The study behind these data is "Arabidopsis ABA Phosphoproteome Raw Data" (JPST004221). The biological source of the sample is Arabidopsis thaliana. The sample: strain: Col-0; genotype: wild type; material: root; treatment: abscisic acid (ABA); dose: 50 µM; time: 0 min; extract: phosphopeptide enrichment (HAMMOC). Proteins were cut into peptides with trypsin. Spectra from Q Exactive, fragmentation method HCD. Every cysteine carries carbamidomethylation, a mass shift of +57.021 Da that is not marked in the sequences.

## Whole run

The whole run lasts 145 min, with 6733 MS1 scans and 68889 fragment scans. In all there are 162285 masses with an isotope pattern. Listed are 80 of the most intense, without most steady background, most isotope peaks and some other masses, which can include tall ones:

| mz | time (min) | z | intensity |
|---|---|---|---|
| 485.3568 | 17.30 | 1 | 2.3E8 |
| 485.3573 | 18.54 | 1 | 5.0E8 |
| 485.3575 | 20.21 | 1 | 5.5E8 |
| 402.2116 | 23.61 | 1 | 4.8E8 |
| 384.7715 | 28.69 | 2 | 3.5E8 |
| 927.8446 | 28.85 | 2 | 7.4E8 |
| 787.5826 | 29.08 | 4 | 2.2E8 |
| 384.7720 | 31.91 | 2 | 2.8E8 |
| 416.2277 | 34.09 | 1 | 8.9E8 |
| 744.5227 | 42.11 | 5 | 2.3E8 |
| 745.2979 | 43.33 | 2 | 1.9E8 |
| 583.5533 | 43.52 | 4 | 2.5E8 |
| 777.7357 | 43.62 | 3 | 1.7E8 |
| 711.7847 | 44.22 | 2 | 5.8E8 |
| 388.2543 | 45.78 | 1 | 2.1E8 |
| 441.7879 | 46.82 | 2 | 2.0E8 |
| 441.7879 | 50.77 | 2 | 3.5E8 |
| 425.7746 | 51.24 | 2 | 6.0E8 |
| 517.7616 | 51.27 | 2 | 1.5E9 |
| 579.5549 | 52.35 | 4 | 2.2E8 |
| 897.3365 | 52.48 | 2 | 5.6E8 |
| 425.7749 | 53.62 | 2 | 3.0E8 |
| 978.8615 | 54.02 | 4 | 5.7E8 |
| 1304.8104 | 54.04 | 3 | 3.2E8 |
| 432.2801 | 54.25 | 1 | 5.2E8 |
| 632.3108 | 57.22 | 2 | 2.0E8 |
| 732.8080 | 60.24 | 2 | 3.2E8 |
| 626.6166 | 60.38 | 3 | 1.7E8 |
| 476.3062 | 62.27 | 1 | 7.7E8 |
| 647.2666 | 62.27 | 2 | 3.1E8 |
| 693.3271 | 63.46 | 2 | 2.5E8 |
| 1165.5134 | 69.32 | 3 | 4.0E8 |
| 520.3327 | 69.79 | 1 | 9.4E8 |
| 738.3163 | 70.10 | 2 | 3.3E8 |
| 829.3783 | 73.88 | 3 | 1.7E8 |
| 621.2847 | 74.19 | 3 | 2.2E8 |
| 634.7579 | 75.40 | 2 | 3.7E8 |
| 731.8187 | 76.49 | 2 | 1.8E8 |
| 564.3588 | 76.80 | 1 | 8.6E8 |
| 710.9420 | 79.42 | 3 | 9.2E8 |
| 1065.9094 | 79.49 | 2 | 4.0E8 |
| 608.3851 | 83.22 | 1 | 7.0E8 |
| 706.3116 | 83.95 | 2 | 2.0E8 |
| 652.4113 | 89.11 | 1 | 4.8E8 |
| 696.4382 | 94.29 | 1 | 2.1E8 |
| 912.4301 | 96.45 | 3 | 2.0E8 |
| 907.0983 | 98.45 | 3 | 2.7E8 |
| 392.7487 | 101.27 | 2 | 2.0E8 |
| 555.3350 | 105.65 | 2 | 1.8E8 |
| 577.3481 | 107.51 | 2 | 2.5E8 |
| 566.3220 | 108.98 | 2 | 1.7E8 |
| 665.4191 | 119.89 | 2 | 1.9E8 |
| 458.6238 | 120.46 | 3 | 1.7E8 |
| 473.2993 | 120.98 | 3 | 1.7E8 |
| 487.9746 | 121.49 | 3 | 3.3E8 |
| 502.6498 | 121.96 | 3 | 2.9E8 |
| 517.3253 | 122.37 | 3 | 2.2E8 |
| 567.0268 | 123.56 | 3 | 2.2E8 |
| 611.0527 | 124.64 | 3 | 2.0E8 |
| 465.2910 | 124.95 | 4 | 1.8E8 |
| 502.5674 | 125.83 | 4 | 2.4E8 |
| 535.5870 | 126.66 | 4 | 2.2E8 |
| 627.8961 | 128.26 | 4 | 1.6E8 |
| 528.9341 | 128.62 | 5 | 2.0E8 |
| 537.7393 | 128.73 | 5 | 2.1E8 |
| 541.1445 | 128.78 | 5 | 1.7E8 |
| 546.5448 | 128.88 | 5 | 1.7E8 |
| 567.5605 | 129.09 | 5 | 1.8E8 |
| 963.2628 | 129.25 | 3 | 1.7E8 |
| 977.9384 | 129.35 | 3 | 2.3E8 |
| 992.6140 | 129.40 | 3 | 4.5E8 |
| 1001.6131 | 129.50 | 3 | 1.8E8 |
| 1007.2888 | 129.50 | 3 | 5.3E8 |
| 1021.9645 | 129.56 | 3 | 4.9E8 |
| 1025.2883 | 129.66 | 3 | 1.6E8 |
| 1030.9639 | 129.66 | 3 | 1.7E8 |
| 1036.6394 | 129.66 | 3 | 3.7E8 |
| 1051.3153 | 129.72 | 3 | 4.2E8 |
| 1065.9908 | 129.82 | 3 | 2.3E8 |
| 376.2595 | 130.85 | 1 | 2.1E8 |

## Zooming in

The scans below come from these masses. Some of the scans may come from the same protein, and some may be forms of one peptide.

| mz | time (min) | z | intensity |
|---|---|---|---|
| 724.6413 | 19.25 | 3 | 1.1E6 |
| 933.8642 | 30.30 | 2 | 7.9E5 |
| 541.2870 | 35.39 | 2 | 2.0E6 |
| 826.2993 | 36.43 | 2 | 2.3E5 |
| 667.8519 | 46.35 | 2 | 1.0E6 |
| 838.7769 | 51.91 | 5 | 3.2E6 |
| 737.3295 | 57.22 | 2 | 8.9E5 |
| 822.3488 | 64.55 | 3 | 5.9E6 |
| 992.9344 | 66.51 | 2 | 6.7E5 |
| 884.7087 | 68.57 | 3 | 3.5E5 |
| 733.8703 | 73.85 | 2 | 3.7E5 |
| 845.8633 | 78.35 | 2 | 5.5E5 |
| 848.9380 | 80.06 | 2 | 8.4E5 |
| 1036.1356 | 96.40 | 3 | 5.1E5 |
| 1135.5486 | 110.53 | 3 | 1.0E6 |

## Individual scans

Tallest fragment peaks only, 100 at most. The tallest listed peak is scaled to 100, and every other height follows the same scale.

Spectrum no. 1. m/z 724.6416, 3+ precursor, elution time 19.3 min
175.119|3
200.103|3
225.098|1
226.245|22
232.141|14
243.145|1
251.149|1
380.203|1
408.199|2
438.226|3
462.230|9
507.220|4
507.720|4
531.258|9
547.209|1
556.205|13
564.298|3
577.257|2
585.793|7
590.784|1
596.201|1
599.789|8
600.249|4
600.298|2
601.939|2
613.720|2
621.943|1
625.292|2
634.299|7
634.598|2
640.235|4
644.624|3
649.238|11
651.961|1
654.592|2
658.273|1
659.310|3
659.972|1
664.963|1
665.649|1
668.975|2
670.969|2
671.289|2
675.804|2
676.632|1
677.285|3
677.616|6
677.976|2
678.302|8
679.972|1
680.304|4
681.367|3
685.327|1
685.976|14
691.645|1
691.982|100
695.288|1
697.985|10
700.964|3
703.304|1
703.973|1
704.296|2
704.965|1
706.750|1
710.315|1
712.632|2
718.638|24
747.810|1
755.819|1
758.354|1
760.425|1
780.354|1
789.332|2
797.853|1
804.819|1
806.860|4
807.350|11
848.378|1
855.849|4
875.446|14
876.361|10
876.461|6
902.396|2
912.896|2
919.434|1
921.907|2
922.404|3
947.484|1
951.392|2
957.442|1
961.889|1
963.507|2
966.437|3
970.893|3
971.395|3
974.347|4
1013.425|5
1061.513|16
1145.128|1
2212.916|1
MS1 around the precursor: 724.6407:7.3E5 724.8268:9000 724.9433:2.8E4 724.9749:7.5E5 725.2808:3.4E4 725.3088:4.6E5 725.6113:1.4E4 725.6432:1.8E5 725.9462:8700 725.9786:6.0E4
Top hit: AAGAHRPVDADHS[Phospho]ETDTEGR
Reliability: very strong, 99%
From: Trafficking protein particle complex II-specific subunit 130 homolog (TRS130, F4K0C4)
Fragment matches: 175.119 y1, 200.103 b3, 232.141 y2, 380.203 a5, 408.199 b5, 438.226 b9^2+, 462.230 y4, 507.220 y9-98^2+, 507.720 y9-98^2+ isotope, 531.258 b11^2+, 556.205 y9^2+, 564.298 b6, 577.257 y5, 590.784 b12-18^2+, 599.789 b12^2+, 600.249 y11-98^2+, 613.720 y10^2+, 634.299 b13-98^2+, 640.235 y11-18^2+, 649.238 y11^2+, 658.273 y17^3+, 677.285 y18^3+, 677.616 y18^3+ isotope, 678.302 y6, 691.982 precursor-98^3+, 700.964 y19^3+, 706.750 y12^2+, 718.638 precursor-18^3+, 747.810 b14^2+, 755.819 y14-98^2+, 760.425 b8, 789.332 y7-18, 804.819 y14^2+, 806.860 b16-98^2+, 807.350 y7, 855.849 b16^2+, 875.446 b9, 876.361 y8-98, 902.396 y16-98^2+, 921.907 b18-98^2+, 922.404 b18-98^2+ isotope, 951.392 y16^2+, 961.889 b18-18^2+, 966.437 y18-98^2+, 970.893 b18^2+, 971.395 b18^2+ isotope, 974.347 y8, 1013.425 y9-98, 1061.513 b11

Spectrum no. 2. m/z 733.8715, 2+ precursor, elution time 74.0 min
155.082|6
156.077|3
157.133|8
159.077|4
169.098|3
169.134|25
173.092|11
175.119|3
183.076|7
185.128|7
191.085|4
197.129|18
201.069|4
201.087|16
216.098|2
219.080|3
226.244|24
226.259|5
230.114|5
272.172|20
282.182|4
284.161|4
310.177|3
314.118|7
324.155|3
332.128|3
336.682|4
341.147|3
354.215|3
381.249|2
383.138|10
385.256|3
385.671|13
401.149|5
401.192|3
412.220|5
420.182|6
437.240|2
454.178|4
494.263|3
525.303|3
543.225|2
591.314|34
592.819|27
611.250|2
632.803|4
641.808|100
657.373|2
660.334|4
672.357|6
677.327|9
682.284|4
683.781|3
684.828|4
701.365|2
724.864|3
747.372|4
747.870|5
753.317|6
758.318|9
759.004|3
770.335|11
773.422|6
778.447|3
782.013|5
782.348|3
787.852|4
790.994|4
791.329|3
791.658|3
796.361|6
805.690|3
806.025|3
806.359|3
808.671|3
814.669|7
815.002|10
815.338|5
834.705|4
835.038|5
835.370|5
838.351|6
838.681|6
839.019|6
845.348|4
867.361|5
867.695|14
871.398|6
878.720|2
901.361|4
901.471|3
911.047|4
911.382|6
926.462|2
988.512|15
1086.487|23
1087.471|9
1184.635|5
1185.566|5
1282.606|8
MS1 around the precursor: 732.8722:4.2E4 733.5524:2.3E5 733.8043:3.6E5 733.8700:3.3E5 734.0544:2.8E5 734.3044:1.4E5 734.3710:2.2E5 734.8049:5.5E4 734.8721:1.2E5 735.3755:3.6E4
Top hit: IAPVSQLS[Phospho]PPSYK
Reliability: very strong, 99%
From: 2-oxoglutarate (2OG) and Fe(II)-dependent oxygenase superfamily protein (DL4195C, F4JLS2)
Fragment matches: 157.133 a2, 185.128 b2, 282.182 b3, 284.161 internal-PVS, 310.177 y2, 381.249 b4, 412.220 internal-PVSQ, 494.263 y4, 525.303 internal-PVSQL, 591.314 y5, 592.819 y11-98^2+, 632.803 y11-18^2+, 641.808 y11^2+, 660.334 y6-98, 677.327 y12^2+, 724.864 precursor-18^2+, 758.318 y6, 773.422 y7-98, 778.447 b8-98, 871.398 y7, 901.471 y8-98, 988.512 y9-98, 1086.487 y9, 1184.635 y11-98, 1185.566 y10, 1282.606 y11

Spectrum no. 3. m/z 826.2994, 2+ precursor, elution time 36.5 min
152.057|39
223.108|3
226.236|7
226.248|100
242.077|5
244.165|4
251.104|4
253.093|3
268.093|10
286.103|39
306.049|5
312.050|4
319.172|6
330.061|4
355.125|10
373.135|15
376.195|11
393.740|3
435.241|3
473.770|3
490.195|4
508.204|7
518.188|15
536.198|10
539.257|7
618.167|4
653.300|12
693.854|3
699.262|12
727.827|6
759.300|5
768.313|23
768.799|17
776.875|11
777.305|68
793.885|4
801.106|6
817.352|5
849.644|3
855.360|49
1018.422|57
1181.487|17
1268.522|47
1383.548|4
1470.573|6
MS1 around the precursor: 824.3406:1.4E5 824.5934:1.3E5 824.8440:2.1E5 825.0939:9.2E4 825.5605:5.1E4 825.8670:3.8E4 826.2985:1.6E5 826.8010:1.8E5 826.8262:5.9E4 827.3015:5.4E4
Top hit: T[Phospho]SDSYYSDNYGGSR
Reliability: strong, 90%
Competing matches: TS[Phospho]DSYYSDNYGGSR [very weak, 10%]
The site of the modification is ambiguous.
From: Protein PSK SIMULATOR 2 (PSI2, Q9SA91)
Fragment matches for the leading candidate: 223.108 internal-SY-28, 251.104 internal-SY, 286.103 b3-98, 319.172 y3, 373.135 b4-98, 376.195 y4, 536.198 b5-98, 539.257 y5, 653.300 y6, 699.262 b6-98, 777.305 precursor-98^2+, 855.360 y8, 1018.422 y9, 1181.487 y10, 1268.522 y11, 1383.548 y12, 1470.573 y13

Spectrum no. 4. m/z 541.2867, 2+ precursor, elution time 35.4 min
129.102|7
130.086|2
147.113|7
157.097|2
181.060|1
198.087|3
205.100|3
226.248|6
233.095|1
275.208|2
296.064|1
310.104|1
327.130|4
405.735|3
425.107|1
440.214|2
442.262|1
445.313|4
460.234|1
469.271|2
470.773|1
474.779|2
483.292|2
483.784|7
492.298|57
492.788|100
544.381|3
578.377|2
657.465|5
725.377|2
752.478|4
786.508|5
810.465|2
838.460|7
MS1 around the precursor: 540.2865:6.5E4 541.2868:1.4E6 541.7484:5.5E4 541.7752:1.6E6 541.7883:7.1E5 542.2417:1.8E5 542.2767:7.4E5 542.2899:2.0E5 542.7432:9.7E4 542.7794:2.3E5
Top hit: S[Phospho]QELVGLKK
Reliability: very strong, 99%
From: Protein PSK SIMULATOR 2 (PSI2, Q9SA91)
Fragment matches: 129.102 y1-18, 130.086 y1-17, 147.113 y1, 198.087 b2-98, 275.208 y2, 296.064 b2, 327.130 b3-98, 425.107 b3, 440.214 b4-98, 445.313 y4, 492.298 precursor-98^2+, 544.381 y5, 657.465 y6, 786.508 y7

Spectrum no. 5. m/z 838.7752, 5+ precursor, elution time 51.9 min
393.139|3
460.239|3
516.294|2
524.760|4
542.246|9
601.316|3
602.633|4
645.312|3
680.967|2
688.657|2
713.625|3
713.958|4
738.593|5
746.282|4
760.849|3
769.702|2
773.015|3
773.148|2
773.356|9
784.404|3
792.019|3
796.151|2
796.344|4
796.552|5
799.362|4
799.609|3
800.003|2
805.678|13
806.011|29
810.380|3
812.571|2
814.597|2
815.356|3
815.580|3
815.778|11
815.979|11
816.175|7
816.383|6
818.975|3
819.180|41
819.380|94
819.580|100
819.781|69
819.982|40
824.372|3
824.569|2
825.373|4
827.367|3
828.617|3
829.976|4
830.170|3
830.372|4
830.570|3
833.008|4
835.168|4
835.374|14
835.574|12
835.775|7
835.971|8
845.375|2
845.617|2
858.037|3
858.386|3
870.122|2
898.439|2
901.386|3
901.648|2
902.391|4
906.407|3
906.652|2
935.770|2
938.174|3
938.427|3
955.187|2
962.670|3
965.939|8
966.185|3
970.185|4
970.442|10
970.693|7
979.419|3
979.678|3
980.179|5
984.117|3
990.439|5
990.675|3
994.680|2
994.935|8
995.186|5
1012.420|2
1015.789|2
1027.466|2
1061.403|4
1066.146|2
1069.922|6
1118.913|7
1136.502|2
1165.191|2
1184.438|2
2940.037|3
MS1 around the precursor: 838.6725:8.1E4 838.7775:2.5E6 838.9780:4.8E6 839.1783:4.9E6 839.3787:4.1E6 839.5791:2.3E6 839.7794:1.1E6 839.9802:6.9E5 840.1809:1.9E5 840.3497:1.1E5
Top hit: no reliable match

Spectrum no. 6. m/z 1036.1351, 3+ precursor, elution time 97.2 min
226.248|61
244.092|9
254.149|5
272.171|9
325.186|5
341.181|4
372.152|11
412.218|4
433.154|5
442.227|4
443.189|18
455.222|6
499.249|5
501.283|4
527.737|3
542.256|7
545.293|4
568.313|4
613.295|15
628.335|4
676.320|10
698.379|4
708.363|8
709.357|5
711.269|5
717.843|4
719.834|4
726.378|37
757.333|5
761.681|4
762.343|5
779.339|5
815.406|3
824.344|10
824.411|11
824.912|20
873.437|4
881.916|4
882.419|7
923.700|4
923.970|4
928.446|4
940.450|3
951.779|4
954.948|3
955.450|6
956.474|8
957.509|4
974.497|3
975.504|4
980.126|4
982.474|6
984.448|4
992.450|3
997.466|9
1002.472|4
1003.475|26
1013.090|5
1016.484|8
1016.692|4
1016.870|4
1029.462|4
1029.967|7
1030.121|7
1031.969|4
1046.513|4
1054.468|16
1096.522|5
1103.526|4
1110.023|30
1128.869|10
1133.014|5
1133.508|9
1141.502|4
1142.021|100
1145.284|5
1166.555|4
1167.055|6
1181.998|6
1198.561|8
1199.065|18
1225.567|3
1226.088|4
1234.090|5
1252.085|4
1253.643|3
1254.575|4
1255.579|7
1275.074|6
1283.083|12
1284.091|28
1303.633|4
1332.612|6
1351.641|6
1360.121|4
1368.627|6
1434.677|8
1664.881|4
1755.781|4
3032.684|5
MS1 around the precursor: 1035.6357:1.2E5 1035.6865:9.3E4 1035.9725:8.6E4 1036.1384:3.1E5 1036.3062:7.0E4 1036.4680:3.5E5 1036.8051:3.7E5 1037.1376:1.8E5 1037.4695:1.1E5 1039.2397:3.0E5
Top hit: ASLS[Phospho]TGNIPEM[Oxidation]FDGRPSFTEGSGLEASPR
Reliability: weak, 50%
Competing matches: AS[Phospho]LSTGNIPEM[Oxidation]FDGRPSFTEGSGLEASPR [very weak, 35%]; ASLST[Phospho]GNIPEM[Oxidation]FDGRPSFTEGSGLEASPR [very weak, 10%]
The site of the modification is ambiguous.
From: Trafficking protein particle complex II-specific subunit 130 homolog (TRS130, F4K0C4)
Fragment matches for the leading candidate: 254.149 b3-18, 272.171 y2, 325.186 internal-NIP, 341.181 b4-98, 442.227 b5-98, 499.249 b6-98, 542.256 y5-17, 613.295 b7-98, 711.269 b7, 717.843 y14^2+, 726.378 b8-98, 815.406 y16-18^2+, 824.344 b8, 824.411 y16^2+, 824.912 y16^2+ isotope, 873.437 y9, 881.916 y17^2+, 882.419 y17^2+ isotope, 955.450 y18^2+, 1002.472 y10, 1003.475 precursor-98^3+, 1030.121 precursor-18^3+, 1103.526 y11, 1133.014 y21-18^2+, 1133.508 y21-17^2+, 1142.021 y21^2+, 1166.555 y22-64^2+, 1167.055 y22-64^2+ isotope, 1198.561 y22^2+, 1199.065 y22^2+ isotope, 1225.567 b24-98^2+, 1252.085 y24-64^2+, 1255.579 y23^2+, 1275.074 y24-18^2+, 1284.091 y24^2+, 1434.677 y14

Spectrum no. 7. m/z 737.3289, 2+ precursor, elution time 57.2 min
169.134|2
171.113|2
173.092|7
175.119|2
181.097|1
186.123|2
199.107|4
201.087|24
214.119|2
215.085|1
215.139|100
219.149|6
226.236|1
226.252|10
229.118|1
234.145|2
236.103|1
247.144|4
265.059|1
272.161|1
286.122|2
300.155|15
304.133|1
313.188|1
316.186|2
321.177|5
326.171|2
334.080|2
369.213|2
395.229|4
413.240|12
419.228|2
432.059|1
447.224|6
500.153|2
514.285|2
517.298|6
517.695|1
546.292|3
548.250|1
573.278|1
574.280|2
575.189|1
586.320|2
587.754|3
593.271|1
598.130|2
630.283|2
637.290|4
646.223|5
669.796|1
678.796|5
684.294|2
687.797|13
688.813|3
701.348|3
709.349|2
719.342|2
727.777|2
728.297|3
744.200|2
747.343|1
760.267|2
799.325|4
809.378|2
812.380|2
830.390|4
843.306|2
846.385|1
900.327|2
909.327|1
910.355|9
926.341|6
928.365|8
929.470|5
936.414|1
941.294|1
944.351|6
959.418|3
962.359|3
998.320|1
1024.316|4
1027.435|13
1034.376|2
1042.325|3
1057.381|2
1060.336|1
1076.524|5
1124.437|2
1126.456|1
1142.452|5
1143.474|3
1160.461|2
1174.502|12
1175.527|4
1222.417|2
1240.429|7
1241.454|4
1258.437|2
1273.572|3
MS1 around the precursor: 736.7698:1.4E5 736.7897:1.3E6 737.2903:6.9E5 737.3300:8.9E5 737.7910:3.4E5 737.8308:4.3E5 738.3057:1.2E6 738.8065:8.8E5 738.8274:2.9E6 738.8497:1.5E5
Top hit: AEVFVEDS[Phospho]PVSSK
Reliability: very strong, 99%
From: Trafficking protein particle complex II-specific subunit 130 homolog (TRS130, F4K0C4)
Fragment matches: 173.092 a2, 201.087 b2, 234.145 y2, 272.161 a3, 300.155 b3, 321.177 y3, 419.228 a4, 447.224 b4, 517.298 y5, 546.292 b5, 586.320 y6-98, 587.754 y10^2+, 637.290 y11^2+, 684.294 y6, 701.348 y7-98, 799.325 y7, 830.390 y8-98, 910.355 y8-18, 928.365 y8, 1027.435 y9, 1076.524 y10-98, 1174.502 y10, 1273.572 y11

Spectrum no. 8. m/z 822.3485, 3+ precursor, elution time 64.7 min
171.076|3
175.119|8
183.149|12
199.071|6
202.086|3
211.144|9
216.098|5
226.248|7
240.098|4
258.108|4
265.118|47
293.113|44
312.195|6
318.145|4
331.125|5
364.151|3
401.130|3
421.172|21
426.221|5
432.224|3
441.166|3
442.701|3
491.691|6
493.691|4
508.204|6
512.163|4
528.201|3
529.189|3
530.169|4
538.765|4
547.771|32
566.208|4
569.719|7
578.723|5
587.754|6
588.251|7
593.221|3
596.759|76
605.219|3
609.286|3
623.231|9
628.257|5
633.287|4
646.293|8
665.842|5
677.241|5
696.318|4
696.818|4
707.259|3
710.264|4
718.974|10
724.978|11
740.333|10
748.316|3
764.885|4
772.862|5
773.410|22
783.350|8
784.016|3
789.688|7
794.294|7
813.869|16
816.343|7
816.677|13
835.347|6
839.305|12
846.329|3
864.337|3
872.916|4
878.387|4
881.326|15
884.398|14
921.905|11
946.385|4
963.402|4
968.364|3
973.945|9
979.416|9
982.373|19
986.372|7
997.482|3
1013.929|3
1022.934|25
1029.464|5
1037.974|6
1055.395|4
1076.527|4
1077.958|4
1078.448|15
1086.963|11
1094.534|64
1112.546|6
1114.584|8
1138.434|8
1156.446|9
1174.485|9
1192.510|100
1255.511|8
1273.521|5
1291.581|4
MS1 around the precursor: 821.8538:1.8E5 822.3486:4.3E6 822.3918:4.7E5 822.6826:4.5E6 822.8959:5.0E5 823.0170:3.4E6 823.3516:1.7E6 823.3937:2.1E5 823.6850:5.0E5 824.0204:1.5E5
Top hit: YEQSDSEFSTVPLTSSNS[Phospho]NHR
Reliability: very strong, 98%
From: Golgin candidate 4 (GC4, Q8VYU6)
Fragment matches: 175.119 y1, 183.149 internal-PL-28, 211.144 internal-PL, 216.098 internal-QS, 240.098 internal-EQ-18, 258.108 internal-EQ, 265.118 a2, 293.113 b2, 331.125 internal-QSD, 364.151 internal-SEF, 421.172 b3, 426.221 y3, 441.166 y7^2+, 442.701 y8-98^2+, 491.691 y8^2+, 508.204 b4, 547.771 y10-98^2+, 587.754 y10-18^2+, 588.251 y10-17^2+, 593.221 y4, 596.759 y10^2+, 605.219 b5-18, 609.286 y5-98, 623.231 b5, 646.293 y11^2+, 696.318 y6-98, 696.818 y12^2+, 707.259 y5, 710.264 b6, 724.978 y19^3+, 740.333 y13^2+, 764.885 y14-98^2+, 783.350 y7-98, 789.688 precursor-98^3+, 794.294 y6, 813.869 y14^2+, 816.343 precursor-18^3+, 816.677 precursor-17^3+, 839.305 b7, 872.916 y16-98^2+, 878.387 y15^2+, 881.326 y7, 884.398 y8-98, 921.905 y16^2+, 968.364 b8-18, 973.945 y18-98^2+, 979.416 y17^2+, 982.373 y8, 986.372 b8, 997.482 y9-98, 1013.929 y18-18^2+, 1022.934 y18^2+, 1037.974 y19-98^2+, 1055.395 b9-18, 1077.958 y19-18^2+, 1086.963 y19^2+, 1094.534 y10-98, 1156.446 b10-18, 1192.510 y10, 1255.511 b11-18, 1273.521 b11, 1291.581 y11

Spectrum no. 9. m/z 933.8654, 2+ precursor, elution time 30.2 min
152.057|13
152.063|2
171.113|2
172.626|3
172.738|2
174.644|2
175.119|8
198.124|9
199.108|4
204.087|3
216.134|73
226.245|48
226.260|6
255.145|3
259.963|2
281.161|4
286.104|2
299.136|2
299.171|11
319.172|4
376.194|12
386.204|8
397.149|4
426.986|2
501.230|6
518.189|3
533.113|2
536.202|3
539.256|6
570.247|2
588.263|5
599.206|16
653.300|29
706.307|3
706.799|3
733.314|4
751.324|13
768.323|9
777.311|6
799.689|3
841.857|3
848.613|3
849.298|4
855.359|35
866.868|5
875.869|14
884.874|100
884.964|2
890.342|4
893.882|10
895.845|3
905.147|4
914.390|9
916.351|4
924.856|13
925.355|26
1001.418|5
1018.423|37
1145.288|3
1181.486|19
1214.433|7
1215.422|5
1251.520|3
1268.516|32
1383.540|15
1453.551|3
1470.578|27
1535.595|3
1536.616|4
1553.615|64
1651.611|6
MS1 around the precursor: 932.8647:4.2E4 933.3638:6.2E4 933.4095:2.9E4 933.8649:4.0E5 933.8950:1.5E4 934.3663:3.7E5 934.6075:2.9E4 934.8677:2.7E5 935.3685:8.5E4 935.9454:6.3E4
Relative to scan 3, the neutral mass is about 215.13 Da heavier. Shared peaks include scan 3's y5, y6, y8, y9, y10, y11, y12 and y13.
Top hit: SKT[Phospho]SDSYYSDNYGGSR
Reliability: very strong, 99%
From: Protein PSK SIMULATOR 2 (PSI2, Q9SA91)
Fragment matches: 175.119 y1, 198.124 b2-18, 199.108 b2-17, 216.134 b2, 299.171 b3-98, 319.172 y3, 376.194 y4, 386.204 b4-98, 397.149 b3, 501.230 b5-98, 539.256 y5, 588.263 b6-98, 599.206 b5, 653.300 y6, 751.324 b7-98, 768.323 y7, 777.311 y14-98^2+, 849.298 b7, 855.359 y8, 884.874 precursor-98^2+, 890.342 y15^2+, 914.390 b8-98, 924.856 precursor-18^2+, 925.355 precursor-17^2+, 1001.418 b9-98, 1018.423 y9, 1181.486 y10, 1214.433 b10, 1268.516 y11, 1383.540 y12, 1453.551 y13-17, 1470.578 y13, 1553.615 y14-98

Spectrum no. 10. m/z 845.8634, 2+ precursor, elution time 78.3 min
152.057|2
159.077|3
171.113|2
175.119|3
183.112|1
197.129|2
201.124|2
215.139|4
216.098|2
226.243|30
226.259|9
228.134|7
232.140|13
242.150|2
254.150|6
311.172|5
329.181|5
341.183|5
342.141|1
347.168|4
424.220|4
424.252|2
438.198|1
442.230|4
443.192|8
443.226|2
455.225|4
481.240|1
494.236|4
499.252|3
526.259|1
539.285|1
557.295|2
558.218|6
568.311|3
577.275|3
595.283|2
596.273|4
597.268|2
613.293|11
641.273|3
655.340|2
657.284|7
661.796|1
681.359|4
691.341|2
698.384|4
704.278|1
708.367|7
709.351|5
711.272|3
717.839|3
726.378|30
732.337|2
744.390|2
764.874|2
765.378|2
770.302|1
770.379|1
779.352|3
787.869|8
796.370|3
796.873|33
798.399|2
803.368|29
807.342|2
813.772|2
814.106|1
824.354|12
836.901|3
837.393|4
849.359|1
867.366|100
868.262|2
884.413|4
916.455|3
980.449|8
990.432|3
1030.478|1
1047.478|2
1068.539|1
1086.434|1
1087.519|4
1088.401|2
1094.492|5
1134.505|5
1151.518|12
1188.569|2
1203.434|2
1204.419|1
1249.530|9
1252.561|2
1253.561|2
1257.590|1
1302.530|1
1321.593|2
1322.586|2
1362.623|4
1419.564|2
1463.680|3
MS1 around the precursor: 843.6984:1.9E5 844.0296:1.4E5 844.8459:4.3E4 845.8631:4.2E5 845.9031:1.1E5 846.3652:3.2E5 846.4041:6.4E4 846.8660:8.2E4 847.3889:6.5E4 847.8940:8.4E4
Top hit: ASLS[Phospho]TGNIPEM[Oxidation]FDGR
Reliability: very strong, 98%
From: Trafficking protein particle complex II-specific subunit 130 homolog (TRS130, F4K0C4)
Fragment matches: 159.077 b2, 175.119 y1, 183.112 internal-SL-18, 201.124 internal-SL, 228.134 internal-NI, 232.140 y2, 254.150 b3-18, 341.183 b4-98, 347.168 y3, 442.230 b5-98, 494.236 y4, 499.252 b6-98, 577.275 y5-64, 613.293 b7-98, 641.273 y5, 711.272 b7, 717.839 y13-98^2+, 726.378 b8-98, 796.873 precursor-98^2+, 803.368 y7-64, 824.354 b8, 849.359 y7-18, 867.366 y7, 916.455 y8-64, 980.449 y8, 1087.519 y10-64, 1094.492 y9, 1151.518 y10, 1188.569 y11-64, 1252.561 y11, 1253.561 y11 isotope, 1321.593 y12-98, 1322.586 y12-98 isotope, 1419.564 y12

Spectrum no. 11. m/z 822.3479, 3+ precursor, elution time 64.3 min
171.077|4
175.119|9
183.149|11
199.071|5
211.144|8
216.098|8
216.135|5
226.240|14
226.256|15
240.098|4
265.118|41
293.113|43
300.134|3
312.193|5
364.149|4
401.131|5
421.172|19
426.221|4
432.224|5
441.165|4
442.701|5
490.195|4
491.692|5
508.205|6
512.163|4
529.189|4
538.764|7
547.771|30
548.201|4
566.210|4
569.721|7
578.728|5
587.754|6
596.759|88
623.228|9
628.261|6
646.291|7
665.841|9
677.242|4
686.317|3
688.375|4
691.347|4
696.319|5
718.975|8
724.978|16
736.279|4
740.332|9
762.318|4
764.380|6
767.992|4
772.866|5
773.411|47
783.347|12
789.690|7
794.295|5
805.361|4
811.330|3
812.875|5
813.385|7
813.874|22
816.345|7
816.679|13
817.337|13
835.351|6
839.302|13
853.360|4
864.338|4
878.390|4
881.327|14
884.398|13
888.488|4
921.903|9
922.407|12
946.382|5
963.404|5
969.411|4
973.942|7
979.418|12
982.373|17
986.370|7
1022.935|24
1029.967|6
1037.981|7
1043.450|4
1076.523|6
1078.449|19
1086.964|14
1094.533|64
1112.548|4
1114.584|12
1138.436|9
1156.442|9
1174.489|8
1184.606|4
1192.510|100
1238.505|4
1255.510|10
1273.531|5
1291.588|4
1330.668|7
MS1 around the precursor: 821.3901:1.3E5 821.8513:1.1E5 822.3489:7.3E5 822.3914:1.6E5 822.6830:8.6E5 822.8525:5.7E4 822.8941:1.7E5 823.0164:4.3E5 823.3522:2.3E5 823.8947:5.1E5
The same precursor as scan 8 and at about the same time. Shared peaks include scan 8's y13^2+, y14^2+, y15^2+, y16^2+, y17^2+, y18^2+, y19^2+ and y19^3+.
Top hit: YEQSDSEFSTVPLTSSNS[Phospho]NHR
Reliability: moderate, 70%
Competing matches: YEQSDSEFSTVPLTSS[Phospho]NSNHR [very weak, 30%]
The site of the modification is ambiguous.
From: Golgin candidate 4 (GC4, Q8VYU6)
Fragment matches for the leading candidate: 175.119 y1, 183.149 internal-PL-28, 211.144 internal-PL, 216.098 internal-QS, 265.118 a2, 293.113 b2, 312.193 internal-PLT, 364.149 internal-SEF, 421.172 b3, 426.221 y3, 441.165 y7^2+, 442.701 y8-98^2+, 490.195 b4-18, 491.692 y8^2+, 508.205 b4, 547.771 y10-98^2+, 587.754 y10-18^2+, 596.759 y10^2+, 623.228 b5, 646.291 y11^2+, 691.347 y13-98^2+, 696.319 y6-98, 724.978 y19^3+, 740.332 y13^2+, 767.992 y20^3+, 783.347 y7-98, 789.690 precursor-98^3+, 794.295 y6, 805.361 y14-17^2+, 813.874 y14^2+, 816.345 precursor-18^3+, 816.679 precursor-17^3+, 839.302 b7, 878.390 y15^2+, 881.327 y7, 884.398 y8-98, 921.903 y16^2+, 922.407 y16^2+ isotope, 973.942 y18-98^2+, 979.418 y17^2+, 982.373 y8, 986.370 b8, 1022.935 y18^2+, 1037.981 y19-98^2+, 1086.964 y19^2+, 1094.533 y10-98, 1156.442 b10-18, 1174.489 y10-18, 1192.510 y10, 1255.510 b11-18, 1273.531 b11, 1291.588 y11

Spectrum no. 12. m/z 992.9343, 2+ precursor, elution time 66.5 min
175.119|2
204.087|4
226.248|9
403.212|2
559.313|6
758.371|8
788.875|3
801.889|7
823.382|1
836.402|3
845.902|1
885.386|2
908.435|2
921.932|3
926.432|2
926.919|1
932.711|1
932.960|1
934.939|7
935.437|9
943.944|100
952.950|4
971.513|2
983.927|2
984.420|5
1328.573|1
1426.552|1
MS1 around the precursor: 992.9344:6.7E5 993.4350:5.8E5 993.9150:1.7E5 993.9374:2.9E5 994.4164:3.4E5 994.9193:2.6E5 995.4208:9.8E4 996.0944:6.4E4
Top hit: TNS[Phospho]SPGNFESPLDRPMR
Reliability: moderate, 75%
Competing matches: TNSS[Phospho]PGNFESPLDRPMR [very weak, 15%]
The site of the modification is ambiguous.
From: Trafficking protein particle complex II-specific subunit 130 homolog (TRS130, F4K0C4)
Fragment matches for the leading candidate: 175.119 y1, 403.212 y3, 559.313 y4, 758.371 y13^2+, 801.889 y14^2+, 836.402 y15-98^2+, 885.386 y15^2+, 943.944 precursor-98^2+, 971.513 y8, 983.927 precursor-18^2+, 984.420 precursor-17^2+, 1328.573 b13-98, 1426.552 b13

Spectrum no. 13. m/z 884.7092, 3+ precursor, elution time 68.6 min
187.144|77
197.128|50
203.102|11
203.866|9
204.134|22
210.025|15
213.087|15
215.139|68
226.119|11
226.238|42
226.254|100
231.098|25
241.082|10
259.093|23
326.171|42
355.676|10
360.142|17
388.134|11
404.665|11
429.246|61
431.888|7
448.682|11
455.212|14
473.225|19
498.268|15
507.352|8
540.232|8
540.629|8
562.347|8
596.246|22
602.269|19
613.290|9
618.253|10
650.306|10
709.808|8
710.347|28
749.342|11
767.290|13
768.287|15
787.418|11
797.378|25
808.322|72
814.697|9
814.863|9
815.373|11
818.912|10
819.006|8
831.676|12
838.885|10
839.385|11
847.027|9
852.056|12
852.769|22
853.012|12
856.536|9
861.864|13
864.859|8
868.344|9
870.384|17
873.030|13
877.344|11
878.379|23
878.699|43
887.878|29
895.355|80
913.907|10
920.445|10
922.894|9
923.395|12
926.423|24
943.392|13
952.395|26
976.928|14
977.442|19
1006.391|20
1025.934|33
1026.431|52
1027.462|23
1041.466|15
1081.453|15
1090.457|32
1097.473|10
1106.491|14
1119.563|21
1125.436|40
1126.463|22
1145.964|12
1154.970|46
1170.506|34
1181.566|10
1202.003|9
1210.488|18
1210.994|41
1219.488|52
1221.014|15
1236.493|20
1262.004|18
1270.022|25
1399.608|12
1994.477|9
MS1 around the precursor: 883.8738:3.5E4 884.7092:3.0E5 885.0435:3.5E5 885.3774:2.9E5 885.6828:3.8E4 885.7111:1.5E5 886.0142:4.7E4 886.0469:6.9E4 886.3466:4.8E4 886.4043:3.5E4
Top hit: LTWMHIHQS[Phospho]WLDESSSDDQEK
Reliability: strong, 85%
From: Probable sucrose-phosphatase 3a (SPP3A, Q93WU4)
Fragment matches: 187.144 a2, 197.128 b2-18, 215.139 b2, 404.665 y7^2+, 618.253 y11-17^2+, 808.322 y7, 814.863 b12^2+, 852.056 precursor-98^3+, 870.384 b13-18^2+, 877.344 y8-18, 878.699 precursor-18^3+, 895.355 y8, 913.907 b14-18^2+, 922.894 b14^2+, 923.395 b14^2+ isotope, 1006.391 y9-18, 1126.463 y18^2+, 1170.506 y19-98^2+, 1210.488 y19-18^2+, 1210.994 y19-17^2+, 1219.488 y19^2+, 1221.014 y20-98^2+, 1270.022 y20^2+

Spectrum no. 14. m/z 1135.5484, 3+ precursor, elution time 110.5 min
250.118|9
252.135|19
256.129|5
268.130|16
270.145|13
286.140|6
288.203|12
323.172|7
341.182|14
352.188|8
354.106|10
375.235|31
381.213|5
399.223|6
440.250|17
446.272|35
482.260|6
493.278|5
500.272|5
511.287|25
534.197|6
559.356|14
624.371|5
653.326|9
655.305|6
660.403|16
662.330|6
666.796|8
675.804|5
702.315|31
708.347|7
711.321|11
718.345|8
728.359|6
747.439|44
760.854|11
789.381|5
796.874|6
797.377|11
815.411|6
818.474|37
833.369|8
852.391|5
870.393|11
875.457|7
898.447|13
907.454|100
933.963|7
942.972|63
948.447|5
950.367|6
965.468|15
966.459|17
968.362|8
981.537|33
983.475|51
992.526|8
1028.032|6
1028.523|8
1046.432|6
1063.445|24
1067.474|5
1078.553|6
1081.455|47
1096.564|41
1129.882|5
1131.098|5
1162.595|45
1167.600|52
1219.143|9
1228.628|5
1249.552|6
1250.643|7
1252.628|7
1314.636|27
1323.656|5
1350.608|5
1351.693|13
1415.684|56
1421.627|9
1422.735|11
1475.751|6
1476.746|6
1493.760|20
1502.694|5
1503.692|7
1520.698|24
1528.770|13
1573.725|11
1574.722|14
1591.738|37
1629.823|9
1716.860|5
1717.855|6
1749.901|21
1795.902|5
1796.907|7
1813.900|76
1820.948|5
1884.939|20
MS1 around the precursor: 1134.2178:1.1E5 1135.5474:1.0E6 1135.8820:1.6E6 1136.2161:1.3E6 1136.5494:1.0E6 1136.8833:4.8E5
Top hit: SVS[Phospho]PTSNSQLPATAVAPSTLTM[Oxidation]ADYASTLASLR
Reliability: moderate, 70%
Competing matches: S[Phospho]VSPTSNSQLPATAVAPSTLTM[Oxidation]ADYASTLASLR [very weak, 25%]
The site of the modification is ambiguous.
From: SWR1-complex protein 4 (SWC4, Q8VZL6)
Fragment matches for the leading candidate: 252.135 internal-PAT-18, 256.129 b3-98, 268.130 internal-PTS-18, 270.145 internal-PAT, 286.140 internal-PTS, 288.203 y2, 341.182 internal-PATA, 354.106 b3, 375.235 y3, 399.223 internal-PSTL, 440.250 internal-PATAV, 446.272 y4, 500.272 internal-PSTLT, 511.287 internal-PATAVA, 534.197 b5-18, 559.356 y5, 655.305 b7-98, 660.403 y6, 708.347 y13^2+, 747.439 y7, 815.411 y15^2+, 818.474 y8, 870.393 b9-98, 875.457 y17-64^2+, 898.447 y17-18^2+, 907.454 y17^2+, 933.963 y18-18^2+, 942.972 y18^2+, 950.367 b9-18, 981.537 y9, 983.475 b10-98, 1028.032 y20^2+, 1063.445 b10-18, 1078.553 y21^2+, 1081.455 b10, 1096.564 y10, 1129.882 precursor-17^3+, 1162.595 y23^2+, 1167.600 y11, 1219.143 y24^2+, 1249.552 b12, 1250.643 y12-64, 1252.628 b13-98, 1314.636 y12, 1323.656 b14-98, 1351.693 y13-64, 1415.684 y13, 1421.627 b14, 1422.735 b15-98, 1493.760 b16-98, 1502.694 b15-18, 1503.692 b15-18 isotope, 1520.698 b15, 1528.770 y14, 1573.725 b16-18, 1574.722 b16-17, 1591.738 b16, 1629.823 y15, 1716.860 y16, 1717.855 y16 isotope, 1749.901 y17-64, 1795.902 y17-18, 1796.907 y17-18 isotope, 1813.900 y17, 1820.948 y18-64, 1884.939 y18

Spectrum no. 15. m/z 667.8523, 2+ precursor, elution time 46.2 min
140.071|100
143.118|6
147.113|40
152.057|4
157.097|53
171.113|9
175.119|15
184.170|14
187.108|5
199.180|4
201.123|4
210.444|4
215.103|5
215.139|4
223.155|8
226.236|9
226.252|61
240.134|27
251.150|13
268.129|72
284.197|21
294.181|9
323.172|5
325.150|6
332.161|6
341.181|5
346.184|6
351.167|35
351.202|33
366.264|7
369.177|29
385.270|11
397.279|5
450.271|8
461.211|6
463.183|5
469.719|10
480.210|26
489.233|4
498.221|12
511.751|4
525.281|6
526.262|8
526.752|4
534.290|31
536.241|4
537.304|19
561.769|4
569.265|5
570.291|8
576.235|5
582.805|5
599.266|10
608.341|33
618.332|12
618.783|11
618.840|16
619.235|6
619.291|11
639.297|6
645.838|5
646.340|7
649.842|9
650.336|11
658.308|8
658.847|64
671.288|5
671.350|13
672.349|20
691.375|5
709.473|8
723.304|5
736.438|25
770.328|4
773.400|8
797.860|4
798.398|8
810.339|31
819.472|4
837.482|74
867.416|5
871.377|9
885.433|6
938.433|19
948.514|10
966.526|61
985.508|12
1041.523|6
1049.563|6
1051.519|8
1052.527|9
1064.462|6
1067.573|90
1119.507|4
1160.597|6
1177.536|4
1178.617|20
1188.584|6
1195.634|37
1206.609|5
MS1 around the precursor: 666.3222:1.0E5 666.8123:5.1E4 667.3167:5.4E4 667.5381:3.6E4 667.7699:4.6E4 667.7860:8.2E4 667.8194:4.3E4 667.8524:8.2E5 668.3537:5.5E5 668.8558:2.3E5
Top hit: AVIIKSFDDGNR
Reliability: strong, 90%
From: Large ribosomal subunit protein eL27x (RPL27C, P51419)
Fragment matches: 143.118 a2, 171.113 b2, 175.119 y1, 284.197 b3, 346.184 y3, 397.279 b4, 461.211 y4, 469.719 y8^2+, 526.262 y9^2+, 576.235 y5, 582.805 y10^2+, 658.847 precursor-18^2+, 723.304 y6, 810.339 y7, 938.433 y8, 1051.519 y9, 1052.527 y9 isotope, 1160.597 b11

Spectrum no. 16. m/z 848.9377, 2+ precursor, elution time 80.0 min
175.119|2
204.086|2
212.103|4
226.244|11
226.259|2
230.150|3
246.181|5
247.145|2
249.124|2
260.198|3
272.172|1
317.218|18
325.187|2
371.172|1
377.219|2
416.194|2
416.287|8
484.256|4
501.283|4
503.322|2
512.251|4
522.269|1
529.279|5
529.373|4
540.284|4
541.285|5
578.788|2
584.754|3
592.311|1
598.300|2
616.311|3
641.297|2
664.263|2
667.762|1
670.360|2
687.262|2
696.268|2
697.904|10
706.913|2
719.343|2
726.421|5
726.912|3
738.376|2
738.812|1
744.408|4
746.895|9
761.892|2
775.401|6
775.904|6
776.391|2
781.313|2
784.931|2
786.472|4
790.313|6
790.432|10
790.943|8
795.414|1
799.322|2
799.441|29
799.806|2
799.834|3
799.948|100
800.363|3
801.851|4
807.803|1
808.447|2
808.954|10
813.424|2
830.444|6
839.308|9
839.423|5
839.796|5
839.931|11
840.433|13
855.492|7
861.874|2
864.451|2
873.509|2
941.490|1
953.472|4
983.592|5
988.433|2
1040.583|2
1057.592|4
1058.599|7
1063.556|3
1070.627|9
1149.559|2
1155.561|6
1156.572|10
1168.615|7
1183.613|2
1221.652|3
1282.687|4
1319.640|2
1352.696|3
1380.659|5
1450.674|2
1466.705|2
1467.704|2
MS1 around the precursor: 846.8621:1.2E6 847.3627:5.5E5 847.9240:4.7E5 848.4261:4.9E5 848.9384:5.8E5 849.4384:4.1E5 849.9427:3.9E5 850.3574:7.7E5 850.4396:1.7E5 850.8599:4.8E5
Top hit: FGPNLSKS[Phospho]QELVGLK
Reliability: very strong, 99%
From: Protein PSK SIMULATOR 2 (PSI2, Q9SA91)
Fragment matches: 212.103 internal-PN, 260.198 y2, 317.218 y3, 325.187 internal-PNL, 416.194 b4, 416.287 y4, 501.283 a5, 512.251 b5-17, 529.279 b5, 529.373 y5, 541.285 y9^2+, 584.754 b10^2+, 592.311 b11-98^2+, 598.300 b6-18, 616.311 b6, 641.297 b11^2+, 670.360 b13-98^2+, 697.904 y13-98^2+, 719.343 b13^2+, 726.421 y14-98^2+, 738.376 y13-17^2+, 744.408 b7, 746.895 y13^2+, 775.401 y14^2+, 775.904 y14^2+ isotope, 786.472 y7, 799.948 precursor-98^2+, 813.424 b8-98, 839.931 precursor-18^2+, 840.433 precursor-17^2+, 855.492 y8-98, 941.490 b9-98, 953.472 y8, 983.592 y9-98, 1063.556 y9-18, 1070.627 y10-98, 1168.615 y10, 1183.613 b11-98, 1282.687 b12-98, 1380.659 b12

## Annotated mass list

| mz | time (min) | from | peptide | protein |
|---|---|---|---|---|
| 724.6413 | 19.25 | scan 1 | AAGAHRPVDADHS[Phospho]ETDTEGR | TRS130 |
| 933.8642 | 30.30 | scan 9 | SKT[Phospho]SDSYYSDNYGGSR | PSI2 |
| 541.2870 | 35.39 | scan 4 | S[Phospho]QELVGLKK | PSI2 |
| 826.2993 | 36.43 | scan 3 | T[Phospho]SDSYYSDNYGGSR (site uncertain) | PSI2 |
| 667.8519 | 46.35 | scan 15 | AVIIKSFDDGNR | RPL27C |
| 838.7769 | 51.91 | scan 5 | no label | - |
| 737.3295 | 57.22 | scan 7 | AEVFVEDS[Phospho]PVSSK | TRS130 |
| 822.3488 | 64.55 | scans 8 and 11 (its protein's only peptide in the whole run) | YEQSDSEFSTVPLTSSNS[Phospho]NHR | GC4 (rests on one peptide) |
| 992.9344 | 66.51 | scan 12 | TNS[Phospho]SPGNFESPLDRPMR (site uncertain) | TRS130 |
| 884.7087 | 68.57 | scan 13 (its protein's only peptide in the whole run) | LTWMHIHQS[Phospho]WLDESSSDDQEK | SPP3A (rests on one peptide) |
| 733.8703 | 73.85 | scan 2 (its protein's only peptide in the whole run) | IAPVSQLS[Phospho]PPSYK | 2-oxoglutarate (2OG) and Fe(II)-dependent oxygenase superfamily protein (F4JLS2) (rests on one peptide) |
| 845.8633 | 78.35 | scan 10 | ASLS[Phospho]TGNIPEM[Oxidation]FDGR | TRS130 |
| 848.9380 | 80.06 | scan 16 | FGPNLSKS[Phospho]QELVGLK | PSI2 |
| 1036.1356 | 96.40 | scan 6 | ASLS[Phospho]TGNIPEM[Oxidation]FDGRPSFTEGSGLEASPR (site uncertain) | TRS130 |
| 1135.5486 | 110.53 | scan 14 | SVS[Phospho]PTSNSQLPATAVAPSTLTM[Oxidation]ADYASTLASLR (site uncertain) | SWC4 |

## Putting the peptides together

- Scans 1, 6, 7, 10 and 12: 5 peptides of Trafficking protein particle complex II-specific subunit 130 homolog (TRS130, F4K0C4). These scans cover residues 474-502, 517-533, 893-905 and 1092-1111 of its 1259 residues.
- Scans 3, 4, 9 and 16: 4 peptides of Protein PSK SIMULATOR 2 (PSI2, Q9SA91). These scans cover residues 39-54 and 558-573 of its 615 residues.